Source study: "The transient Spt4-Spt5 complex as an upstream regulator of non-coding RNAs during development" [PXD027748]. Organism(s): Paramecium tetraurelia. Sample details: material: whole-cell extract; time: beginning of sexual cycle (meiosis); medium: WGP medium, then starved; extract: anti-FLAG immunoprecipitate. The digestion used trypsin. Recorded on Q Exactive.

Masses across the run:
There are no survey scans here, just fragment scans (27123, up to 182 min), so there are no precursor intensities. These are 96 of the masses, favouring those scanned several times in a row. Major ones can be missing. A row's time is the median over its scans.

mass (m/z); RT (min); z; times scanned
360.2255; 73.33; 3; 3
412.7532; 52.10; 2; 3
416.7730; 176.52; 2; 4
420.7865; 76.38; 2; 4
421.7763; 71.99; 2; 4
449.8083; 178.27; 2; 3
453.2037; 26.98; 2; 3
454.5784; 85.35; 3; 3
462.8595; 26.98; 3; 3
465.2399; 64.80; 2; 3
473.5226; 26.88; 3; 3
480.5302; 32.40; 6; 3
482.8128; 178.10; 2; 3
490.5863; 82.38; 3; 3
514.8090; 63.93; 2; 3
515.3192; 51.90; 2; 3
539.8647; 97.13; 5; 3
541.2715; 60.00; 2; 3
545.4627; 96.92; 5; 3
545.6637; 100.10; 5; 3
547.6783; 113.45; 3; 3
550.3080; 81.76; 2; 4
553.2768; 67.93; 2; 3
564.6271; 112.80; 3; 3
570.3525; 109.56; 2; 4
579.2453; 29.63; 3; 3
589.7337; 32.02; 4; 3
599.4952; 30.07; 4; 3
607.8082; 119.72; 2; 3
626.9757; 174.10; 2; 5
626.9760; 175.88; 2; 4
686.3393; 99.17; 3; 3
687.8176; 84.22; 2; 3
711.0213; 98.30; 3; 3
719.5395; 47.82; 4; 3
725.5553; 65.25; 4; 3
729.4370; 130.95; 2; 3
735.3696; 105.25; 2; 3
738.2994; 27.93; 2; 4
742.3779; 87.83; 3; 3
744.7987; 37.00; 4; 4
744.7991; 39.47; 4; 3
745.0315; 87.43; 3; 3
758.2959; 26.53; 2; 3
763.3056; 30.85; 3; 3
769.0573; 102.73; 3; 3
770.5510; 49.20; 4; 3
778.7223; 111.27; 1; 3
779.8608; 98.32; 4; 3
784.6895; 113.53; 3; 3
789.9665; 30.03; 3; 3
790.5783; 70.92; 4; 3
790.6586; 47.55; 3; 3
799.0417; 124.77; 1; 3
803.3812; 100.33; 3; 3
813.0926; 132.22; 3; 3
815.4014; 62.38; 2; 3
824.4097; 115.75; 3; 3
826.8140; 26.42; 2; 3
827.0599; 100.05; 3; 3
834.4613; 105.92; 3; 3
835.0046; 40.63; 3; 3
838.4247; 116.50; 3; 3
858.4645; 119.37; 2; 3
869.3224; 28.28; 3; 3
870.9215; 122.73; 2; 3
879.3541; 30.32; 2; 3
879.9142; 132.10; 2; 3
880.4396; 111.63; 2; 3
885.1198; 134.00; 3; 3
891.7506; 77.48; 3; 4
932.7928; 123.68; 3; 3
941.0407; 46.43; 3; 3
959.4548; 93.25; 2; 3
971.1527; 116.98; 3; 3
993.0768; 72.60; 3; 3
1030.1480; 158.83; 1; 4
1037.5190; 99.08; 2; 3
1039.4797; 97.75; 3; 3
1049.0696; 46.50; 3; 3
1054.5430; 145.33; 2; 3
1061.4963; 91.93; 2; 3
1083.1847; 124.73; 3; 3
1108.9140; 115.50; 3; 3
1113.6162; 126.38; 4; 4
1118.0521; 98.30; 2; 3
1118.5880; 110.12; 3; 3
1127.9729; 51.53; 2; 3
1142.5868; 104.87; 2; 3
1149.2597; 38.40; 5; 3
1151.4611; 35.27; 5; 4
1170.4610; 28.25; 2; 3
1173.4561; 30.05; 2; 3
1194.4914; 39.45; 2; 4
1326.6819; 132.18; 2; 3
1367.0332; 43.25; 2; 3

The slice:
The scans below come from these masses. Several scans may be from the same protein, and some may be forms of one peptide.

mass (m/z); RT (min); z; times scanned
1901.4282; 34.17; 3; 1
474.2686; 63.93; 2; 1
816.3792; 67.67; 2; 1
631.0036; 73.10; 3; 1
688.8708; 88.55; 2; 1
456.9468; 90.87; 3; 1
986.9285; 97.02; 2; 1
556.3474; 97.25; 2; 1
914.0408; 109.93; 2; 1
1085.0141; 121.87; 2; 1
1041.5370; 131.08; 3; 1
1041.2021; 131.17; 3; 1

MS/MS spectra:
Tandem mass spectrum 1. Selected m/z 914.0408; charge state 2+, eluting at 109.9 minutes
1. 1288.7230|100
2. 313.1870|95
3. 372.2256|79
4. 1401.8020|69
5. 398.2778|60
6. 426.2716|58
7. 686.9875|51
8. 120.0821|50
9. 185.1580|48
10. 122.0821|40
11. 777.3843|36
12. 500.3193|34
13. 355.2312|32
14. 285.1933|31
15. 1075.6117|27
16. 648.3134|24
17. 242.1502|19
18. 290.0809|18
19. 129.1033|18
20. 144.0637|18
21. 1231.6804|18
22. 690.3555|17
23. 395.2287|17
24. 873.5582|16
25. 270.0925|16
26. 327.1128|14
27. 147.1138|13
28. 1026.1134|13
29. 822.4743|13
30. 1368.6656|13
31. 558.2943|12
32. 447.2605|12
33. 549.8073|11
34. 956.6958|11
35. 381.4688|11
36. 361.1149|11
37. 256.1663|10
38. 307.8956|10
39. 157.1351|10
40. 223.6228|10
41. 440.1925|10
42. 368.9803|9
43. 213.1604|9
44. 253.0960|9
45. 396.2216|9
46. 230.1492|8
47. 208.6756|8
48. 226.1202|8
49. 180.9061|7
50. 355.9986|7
Fragment matches:
m/z 147.1138: y1 +K
m/z 372.2256: y4 +PGA
m/z 500.3193: y5 +K
m/z 873.5582: y8 +IFI
m/z 1075.6117: y10 +SD
m/z 1288.7230: y13 +GGV
m/z 1401.8020: y14 +I
m/z 256.1663: b3 +IAA
m/z 313.1870: b4 +G
m/z 426.2716: b5 +I
m/z 129.1033: y1-18
m/z 157.1351: a2
m/z 285.1933: a4
m/z 398.2778: a5
m/z 226.1202: internal-PGA
m/z 242.1502: internal-AGI
m/z 355.2312: internal-AGII
m/z 120.0821: F immonium
Top candidate: IAAGIIGGVSDIFIKPGAK
Estimated confidence: very high

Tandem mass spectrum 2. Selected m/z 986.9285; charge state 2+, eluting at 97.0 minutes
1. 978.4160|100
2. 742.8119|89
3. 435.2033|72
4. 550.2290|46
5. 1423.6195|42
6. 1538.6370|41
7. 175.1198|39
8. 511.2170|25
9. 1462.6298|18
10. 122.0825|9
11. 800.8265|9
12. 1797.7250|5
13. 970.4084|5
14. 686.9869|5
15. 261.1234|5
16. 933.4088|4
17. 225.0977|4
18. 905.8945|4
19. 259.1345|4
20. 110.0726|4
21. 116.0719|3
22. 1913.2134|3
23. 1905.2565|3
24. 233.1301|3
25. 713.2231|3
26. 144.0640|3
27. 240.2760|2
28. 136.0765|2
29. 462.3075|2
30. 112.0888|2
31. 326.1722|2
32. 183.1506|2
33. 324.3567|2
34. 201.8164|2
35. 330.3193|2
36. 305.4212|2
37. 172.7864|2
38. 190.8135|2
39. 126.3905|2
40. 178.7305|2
Fragment matches: -
Top candidate: not identified

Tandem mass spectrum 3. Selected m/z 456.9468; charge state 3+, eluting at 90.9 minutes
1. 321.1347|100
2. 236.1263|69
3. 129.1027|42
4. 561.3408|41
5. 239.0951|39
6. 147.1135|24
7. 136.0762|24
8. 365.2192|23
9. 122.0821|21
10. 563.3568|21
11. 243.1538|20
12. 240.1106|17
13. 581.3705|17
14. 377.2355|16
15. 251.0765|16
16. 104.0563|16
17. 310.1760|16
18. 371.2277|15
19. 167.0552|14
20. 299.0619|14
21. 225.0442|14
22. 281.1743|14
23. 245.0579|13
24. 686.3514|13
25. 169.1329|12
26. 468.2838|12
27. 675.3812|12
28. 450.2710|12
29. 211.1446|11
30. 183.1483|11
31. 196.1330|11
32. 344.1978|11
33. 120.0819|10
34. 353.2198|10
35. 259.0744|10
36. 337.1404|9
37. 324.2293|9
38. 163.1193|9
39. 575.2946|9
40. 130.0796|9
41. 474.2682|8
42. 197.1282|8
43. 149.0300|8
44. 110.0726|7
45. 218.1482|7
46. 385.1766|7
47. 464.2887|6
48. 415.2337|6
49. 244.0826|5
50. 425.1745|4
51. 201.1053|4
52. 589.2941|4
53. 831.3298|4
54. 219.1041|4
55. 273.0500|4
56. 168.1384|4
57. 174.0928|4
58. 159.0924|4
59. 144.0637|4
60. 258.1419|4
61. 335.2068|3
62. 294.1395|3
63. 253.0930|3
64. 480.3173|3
Fragment matches:
m/z 147.1135: y1 +K
m/z 218.1482: y2 +A
m/z 365.2192: y3 +F
m/z 464.2887: y4 +V
m/z 561.3408: y5 +P
m/z 281.1743: y5^2
m/z 675.3812: y6 +N
m/z 258.1419: b2 +EK
m/z 371.2277: b3 +I
m/z 468.2838: b4 +P
m/z 581.3705: b5 +I
m/z 129.1027: y1-18
m/z 353.2198: b3-18
m/z 450.2710: b4-18
m/z 563.3568: b5-18
m/z 324.2293: internal-IPI
m/z 344.1978: internal-PVF
m/z 415.2337: internal-PVFA
m/z 120.0819: F immonium
Top candidate: EKIPILNPVFAK
Estimated confidence: very high

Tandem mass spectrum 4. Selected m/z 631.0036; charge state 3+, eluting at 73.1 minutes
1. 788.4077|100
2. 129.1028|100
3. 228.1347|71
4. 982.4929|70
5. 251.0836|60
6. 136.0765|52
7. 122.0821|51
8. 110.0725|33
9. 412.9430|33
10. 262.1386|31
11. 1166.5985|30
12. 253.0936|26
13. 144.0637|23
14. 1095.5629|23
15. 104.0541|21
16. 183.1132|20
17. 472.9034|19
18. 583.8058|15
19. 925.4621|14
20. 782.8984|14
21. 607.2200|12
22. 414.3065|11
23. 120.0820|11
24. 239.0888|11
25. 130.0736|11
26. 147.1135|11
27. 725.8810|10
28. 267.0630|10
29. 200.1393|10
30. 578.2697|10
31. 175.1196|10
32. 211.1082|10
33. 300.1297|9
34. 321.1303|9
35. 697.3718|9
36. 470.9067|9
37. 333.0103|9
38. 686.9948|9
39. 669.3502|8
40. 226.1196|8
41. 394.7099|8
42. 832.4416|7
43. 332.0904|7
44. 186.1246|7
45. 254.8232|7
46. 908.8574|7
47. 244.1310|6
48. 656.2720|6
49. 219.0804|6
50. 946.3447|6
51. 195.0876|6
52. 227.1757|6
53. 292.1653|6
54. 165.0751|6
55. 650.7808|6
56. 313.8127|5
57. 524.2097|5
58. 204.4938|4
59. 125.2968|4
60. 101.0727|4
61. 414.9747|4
Fragment matches:
m/z 175.1196: y1 +R
m/z 578.2697: y6
m/z 788.4077: y8 +PI
m/z 394.7099: y8^2
m/z 925.4621: y9 +H
m/z 982.4929: y10 +G
m/z 1095.5629: y11 +L
m/z 1166.5985: y12 +A
m/z 583.8058: y12^2
m/z 697.3718: y15^2 +GAV
m/z 725.8810: y16^2 +G
m/z 782.8984: y17^2 +N
m/z 832.4416: y18^2 +V
m/z 228.1347: b2 +IN
m/z 211.1082: b2-17
m/z 200.1393: a2
m/z 195.0876: internal-GH
m/z 219.0804: internal-MS
m/z 300.1297: internal-NGGA
m/z 104.0541: M immonium
m/z 110.0725: H immonium
Top candidate: INVNGGAVALGHPIGMSGAR
Estimated confidence: very high

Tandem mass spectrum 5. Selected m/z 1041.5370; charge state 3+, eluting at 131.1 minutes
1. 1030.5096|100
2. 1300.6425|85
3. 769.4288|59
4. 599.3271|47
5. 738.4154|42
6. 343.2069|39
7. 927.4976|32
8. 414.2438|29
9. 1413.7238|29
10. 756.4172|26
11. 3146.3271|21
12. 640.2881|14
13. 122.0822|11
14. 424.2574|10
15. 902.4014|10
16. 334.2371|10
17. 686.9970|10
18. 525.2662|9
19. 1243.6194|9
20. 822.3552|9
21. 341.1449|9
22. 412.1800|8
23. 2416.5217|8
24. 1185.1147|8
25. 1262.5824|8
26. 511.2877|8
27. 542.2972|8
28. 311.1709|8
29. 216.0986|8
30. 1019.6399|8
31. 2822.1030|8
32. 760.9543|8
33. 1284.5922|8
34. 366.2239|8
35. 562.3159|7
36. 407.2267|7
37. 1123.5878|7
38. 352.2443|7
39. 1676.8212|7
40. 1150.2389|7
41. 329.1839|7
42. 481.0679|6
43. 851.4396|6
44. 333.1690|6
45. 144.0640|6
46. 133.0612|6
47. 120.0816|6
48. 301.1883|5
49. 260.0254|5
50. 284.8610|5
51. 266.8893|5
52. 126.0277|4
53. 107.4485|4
Fragment matches:
m/z 343.2069: y3 +PAR
m/z 414.2438: y4 +A
m/z 542.2972: y5 +Q
m/z 599.3271: y6 +G
m/z 769.4288: y8 +GI
m/z 927.4976: y10 +SA
m/z 1030.5096: y11 +C
m/z 1243.6194: y13 +NV
m/z 1300.6425: y14 +G
m/z 1413.7238: y15 +L
m/z 329.1839: b4
m/z 756.4172: b8
m/z 311.1709: b4-18
m/z 738.4154: b8-18
m/z 301.1883: a4
m/z 216.0986: internal-SQ
m/z 341.1449: internal-PQD
m/z 412.1800: internal-PQDA
m/z 525.2662: internal-PQDAI
m/z 640.2881: internal-PQDAID
Top candidate: GALSQVSIPQDAIDEAILGNVCSAGIGQAPAR picked at isotope +1
Estimated confidence: high

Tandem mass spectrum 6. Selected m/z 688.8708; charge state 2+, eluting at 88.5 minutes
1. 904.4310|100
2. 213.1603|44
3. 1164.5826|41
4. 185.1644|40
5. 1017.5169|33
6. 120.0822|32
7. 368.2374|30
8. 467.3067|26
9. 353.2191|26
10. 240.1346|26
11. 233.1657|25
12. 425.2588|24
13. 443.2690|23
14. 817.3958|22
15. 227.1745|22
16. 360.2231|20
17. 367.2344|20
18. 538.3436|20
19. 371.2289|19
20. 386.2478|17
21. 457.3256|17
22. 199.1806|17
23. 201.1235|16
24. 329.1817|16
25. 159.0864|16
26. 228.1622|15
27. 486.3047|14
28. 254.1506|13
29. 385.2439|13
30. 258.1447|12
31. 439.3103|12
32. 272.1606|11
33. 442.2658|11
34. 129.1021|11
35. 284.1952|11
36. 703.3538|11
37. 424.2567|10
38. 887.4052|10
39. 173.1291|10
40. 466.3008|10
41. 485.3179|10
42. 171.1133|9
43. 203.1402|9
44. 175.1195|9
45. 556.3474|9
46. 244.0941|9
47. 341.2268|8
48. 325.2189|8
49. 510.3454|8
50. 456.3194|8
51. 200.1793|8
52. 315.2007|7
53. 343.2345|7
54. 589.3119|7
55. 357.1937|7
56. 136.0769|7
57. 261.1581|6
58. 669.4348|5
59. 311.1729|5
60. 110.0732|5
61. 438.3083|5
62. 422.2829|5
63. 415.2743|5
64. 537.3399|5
Fragment matches:
m/z 175.1195: y1 +R
m/z 486.3047: y4 +PTI
m/z 589.3119: y5 +C
m/z 703.3538: y6 +N
m/z 817.3958: y7 +N
m/z 904.4310: y8 +S
m/z 1017.5169: y9 +I
m/z 1164.5826: y10 +F
m/z 213.1603: b2 +LV
m/z 360.2231: b3 +F
m/z 887.4052: y8-17
m/z 185.1644: a2
m/z 120.0822: F immonium
Top candidate: LVFISNNCPTIR
Estimated confidence: very high

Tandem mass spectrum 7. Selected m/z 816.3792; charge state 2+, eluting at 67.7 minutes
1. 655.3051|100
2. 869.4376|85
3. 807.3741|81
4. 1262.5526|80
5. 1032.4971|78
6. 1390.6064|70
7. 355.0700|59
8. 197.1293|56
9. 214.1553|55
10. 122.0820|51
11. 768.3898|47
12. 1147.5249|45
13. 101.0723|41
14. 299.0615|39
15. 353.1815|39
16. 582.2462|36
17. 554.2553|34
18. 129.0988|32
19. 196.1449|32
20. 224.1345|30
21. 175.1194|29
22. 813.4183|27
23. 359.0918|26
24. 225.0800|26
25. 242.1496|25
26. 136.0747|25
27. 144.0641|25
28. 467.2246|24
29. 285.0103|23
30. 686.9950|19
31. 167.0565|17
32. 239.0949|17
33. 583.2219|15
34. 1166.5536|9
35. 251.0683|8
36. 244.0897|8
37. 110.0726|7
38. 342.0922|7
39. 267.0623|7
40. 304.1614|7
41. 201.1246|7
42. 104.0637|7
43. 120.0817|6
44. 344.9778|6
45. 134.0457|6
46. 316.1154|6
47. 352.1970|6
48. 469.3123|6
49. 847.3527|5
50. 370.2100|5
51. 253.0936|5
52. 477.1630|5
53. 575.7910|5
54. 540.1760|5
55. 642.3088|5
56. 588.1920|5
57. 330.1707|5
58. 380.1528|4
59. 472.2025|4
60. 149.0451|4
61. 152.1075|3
Fragment matches:
m/z 175.1194: y1 +R
m/z 304.1614: y2 +E
m/z 467.2246: y3 +Y
m/z 554.2553: y4 +S
m/z 655.3051: y5 +T
m/z 768.3898: y6 +I
m/z 869.4376: y7 +T
m/z 1032.4971: y8 +Y
m/z 1147.5249: y9 +D
m/z 1262.5526: y10 +D
m/z 1390.6064: y11 +Q
m/z 242.1496: b2 +QL
m/z 370.2100: b3 +Q
m/z 352.1970: b3-18
m/z 353.1815: b3-17
m/z 582.2462: b5-18
m/z 847.3527: b7-17
m/z 101.0723: a1
m/z 214.1553: a2
m/z 807.3741: prec-18^2
m/z 472.2025: internal-LQDD
m/z 136.0747: Y immonium
Top candidate: QLQDDYTITSYER
Estimated confidence: very high

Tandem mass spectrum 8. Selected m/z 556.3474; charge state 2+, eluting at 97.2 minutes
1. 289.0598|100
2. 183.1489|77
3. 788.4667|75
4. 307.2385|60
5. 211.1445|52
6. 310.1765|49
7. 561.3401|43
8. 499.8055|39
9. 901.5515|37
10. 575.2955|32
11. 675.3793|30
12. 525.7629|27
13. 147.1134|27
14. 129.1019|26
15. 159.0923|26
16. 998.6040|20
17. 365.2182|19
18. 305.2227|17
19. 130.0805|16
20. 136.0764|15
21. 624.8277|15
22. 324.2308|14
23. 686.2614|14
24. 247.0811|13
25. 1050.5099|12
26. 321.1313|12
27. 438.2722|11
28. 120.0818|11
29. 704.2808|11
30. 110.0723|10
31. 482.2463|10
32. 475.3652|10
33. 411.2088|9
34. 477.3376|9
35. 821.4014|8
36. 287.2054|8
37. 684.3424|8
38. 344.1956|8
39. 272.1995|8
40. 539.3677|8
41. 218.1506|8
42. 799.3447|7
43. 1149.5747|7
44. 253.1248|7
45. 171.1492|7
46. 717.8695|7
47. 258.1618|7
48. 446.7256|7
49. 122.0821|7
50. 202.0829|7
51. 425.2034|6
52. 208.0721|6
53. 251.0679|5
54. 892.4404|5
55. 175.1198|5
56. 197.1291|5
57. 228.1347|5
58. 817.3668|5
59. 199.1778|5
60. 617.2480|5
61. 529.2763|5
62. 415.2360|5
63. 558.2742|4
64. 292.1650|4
Compared with scan 3, the neutral mass is about 257.14 Da lighter. The peaks in common include that scan's y1, y2, y3, y5 and y6. Shifted by that mass: that scan's b4 to 211.1445 (b2 here), b5 to 324.2308 (b3 here).
Fragment matches:
m/z 147.1134: y1 +K
m/z 218.1506: y2 +A
m/z 365.2182: y3 +F
m/z 561.3401: y5 +PV
m/z 675.3793: y6 +N
m/z 788.4667: y7 +L
m/z 901.5515: y8 +I
m/z 998.6040: y9 +P
m/z 499.8055: y9^2
m/z 211.1445: b2 +IP
m/z 324.2308: b3 +I
m/z 129.1019: y1-18
m/z 183.1489: a2
m/z 344.1956: internal-PVF
m/z 415.2360: internal-PVFA
m/z 438.2722: internal-PILN
m/z 120.0818: F immonium
Top candidate: IPILNPVFAK
Estimated confidence: very high

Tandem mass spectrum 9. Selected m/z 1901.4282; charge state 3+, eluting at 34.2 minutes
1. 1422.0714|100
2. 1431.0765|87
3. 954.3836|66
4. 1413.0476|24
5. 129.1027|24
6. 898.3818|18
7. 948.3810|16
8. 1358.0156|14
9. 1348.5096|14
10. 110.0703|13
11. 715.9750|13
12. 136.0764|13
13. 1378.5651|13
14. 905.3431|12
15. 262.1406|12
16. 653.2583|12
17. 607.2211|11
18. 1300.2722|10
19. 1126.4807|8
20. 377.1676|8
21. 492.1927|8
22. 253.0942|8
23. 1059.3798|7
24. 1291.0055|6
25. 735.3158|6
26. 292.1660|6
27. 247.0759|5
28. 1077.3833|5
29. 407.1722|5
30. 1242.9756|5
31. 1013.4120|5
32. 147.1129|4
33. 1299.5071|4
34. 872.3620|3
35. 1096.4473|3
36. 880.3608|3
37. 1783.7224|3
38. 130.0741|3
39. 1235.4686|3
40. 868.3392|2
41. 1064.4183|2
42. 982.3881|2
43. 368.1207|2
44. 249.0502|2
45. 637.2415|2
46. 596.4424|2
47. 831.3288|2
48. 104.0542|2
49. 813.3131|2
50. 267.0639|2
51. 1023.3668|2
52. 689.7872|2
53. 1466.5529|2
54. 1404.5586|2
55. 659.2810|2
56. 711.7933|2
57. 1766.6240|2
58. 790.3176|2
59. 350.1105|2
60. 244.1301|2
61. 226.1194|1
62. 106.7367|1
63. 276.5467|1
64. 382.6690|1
Fragment matches: -
Top candidate: unidentified

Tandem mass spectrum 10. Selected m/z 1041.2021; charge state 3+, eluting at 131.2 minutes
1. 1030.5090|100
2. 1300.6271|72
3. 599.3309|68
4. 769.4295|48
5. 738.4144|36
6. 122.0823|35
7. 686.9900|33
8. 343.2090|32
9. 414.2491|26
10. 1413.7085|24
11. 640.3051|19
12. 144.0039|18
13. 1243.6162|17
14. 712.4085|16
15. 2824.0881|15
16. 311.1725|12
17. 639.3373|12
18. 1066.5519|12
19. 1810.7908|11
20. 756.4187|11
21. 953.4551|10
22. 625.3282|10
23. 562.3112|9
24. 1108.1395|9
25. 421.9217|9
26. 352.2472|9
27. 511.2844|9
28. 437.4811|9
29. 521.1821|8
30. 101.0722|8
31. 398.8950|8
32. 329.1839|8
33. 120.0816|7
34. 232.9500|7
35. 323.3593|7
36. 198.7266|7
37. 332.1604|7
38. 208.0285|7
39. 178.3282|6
Fragment matches:
m/z 343.2090: y3 +PAR
m/z 414.2491: y4 +A
m/z 599.3309: y6 +GQ
m/z 712.4085: y7 +I
m/z 769.4295: y8 +G
m/z 1030.5090: y11 +CSA
m/z 1243.6162: y13 +NV
m/z 1300.6271: y14 +G
m/z 1413.7085: y15 +L
m/z 329.1839: b4
m/z 756.4187: b8
m/z 311.1725: b4-18
m/z 625.3282: b7-18
m/z 738.4144: b8-18
m/z 101.0722: a2
Top candidate: GALSQVSIPQDAIDEAILGNVCSAGIGQAPAR
Estimated confidence: high

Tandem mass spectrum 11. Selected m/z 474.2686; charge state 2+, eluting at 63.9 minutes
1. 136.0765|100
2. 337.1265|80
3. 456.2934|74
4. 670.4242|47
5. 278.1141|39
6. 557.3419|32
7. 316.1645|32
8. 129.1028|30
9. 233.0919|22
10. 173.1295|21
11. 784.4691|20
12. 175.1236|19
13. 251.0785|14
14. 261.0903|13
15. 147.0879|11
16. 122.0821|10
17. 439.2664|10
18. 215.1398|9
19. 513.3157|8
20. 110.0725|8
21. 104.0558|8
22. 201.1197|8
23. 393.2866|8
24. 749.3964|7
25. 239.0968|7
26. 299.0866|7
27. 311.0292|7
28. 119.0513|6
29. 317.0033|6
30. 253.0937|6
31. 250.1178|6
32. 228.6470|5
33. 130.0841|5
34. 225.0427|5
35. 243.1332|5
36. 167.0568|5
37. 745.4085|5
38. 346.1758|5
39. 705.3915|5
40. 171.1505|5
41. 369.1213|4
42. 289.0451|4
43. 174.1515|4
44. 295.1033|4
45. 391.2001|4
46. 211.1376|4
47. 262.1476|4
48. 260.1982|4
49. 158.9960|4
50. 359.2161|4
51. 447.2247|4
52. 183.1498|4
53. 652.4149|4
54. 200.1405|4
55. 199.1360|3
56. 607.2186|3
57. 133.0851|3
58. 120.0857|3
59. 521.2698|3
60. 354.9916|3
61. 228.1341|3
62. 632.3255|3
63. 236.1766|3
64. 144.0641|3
Fragment matches:
m/z 456.2934: y4
m/z 557.3419: y5 +T
m/z 670.4242: y6 +L
m/z 784.4691: y7 +N
m/z 278.1141: b2 +YN
m/z 391.2001: b3 +L
m/z 439.2664: y4-17
m/z 652.4149: y6-18
m/z 261.0903: b2-17
m/z 250.1178: a2
m/z 200.1405: internal-NL-28
m/z 215.1398: internal-LT
m/z 228.1341: internal-NL
m/z 136.0765: Y immonium
Top candidate: YNLTPLAR
Estimated confidence: very high

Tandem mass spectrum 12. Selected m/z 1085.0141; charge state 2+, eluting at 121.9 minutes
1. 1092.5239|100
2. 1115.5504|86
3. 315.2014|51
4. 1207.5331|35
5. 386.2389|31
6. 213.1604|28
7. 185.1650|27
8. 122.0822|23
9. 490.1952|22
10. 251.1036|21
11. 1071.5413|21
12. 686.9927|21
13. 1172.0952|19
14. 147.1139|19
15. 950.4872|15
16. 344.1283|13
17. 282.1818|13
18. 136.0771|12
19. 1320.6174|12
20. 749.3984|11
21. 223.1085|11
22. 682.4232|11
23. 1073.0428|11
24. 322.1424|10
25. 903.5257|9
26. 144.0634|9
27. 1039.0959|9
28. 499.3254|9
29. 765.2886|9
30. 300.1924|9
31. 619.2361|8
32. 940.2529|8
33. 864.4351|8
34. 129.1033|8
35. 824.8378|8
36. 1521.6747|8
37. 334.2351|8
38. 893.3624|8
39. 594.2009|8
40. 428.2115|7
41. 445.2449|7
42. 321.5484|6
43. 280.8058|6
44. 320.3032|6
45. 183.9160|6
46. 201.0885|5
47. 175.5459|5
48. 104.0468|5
Fragment matches:
m/z 147.1139: y1 +K
m/z 315.2014: y3 +PA
m/z 386.2389: y4 +A
m/z 499.3254: y5 +I
m/z 749.3984: y7 +FC
m/z 864.4351: y8 +D
m/z 1092.5239: y10 +PM
m/z 1207.5331: y11 +D
m/z 1320.6174: y12 +L
m/z 213.1604: b2 +IV
m/z 300.1924: b3 +S
m/z 129.1033: y1-18
m/z 282.1818: b3-18
m/z 445.2449: b4-18
m/z 185.1650: a2
m/z 201.0885: internal-AE
m/z 223.1085: internal-SY-28
m/z 251.1036: internal-SY
m/z 322.1424: internal-SYA
m/z 344.1283: internal-DPM
m/z 136.0771: Y immonium
Top candidate: IVSYADAELDPMDFCIAPAK
Estimated confidence: very high

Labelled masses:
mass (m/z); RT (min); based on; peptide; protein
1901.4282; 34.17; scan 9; unlabelled; -
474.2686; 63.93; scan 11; YNLTPLAR; acetyl-CoA C-acetyltransferase (A0EEK7)
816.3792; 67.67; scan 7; QLQDDYTITSYER; acetyl-CoA C-acetyltransferase (A0EEK7)
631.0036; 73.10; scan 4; INVNGGAVALGHPIGMSGAR; acetyl-CoA C-acetyltransferase (A0EEK7)
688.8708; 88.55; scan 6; LVFISNNCPTIR; Ribosomal protein eL8/eL30/eS12/Gadd45 domain-containing protein (A0BYD7)
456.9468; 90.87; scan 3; EKIPILNPVFAK; acetyl-CoA C-acetyltransferase (A0EEK7)
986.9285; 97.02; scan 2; unlabelled; -
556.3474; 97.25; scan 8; IPILNPVFAK; acetyl-CoA C-acetyltransferase (A0EEK7)
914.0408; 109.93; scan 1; IAAGIIGGVSDIFIKPGAK; rRNA 2'-O-methyltransferase fibrillarin (A0BTH5)
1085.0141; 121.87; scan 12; IVSYADAELDPMDFCIAPAK; a variant or close relative of acetyl-CoA C-acetyltransferase (A0EEK7)
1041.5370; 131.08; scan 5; GALSQVSIPQDAIDEAILGNVCSAGIGQAPAR picked at isotope +1; acetyl-CoA C-acetyltransferase (A0EEK7)
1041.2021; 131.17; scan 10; GALSQVSIPQDAIDEAILGNVCSAGIGQAPAR; acetyl-CoA C-acetyltransferase (A0EEK7)

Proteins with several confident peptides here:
- Scans 3, 4, 5, 7, 8, 10, 11 and 12: 7 peptides of acetyl-CoA C-acetyltransferase (GSPATT00026070001, A0EEK7) or of its close relatives.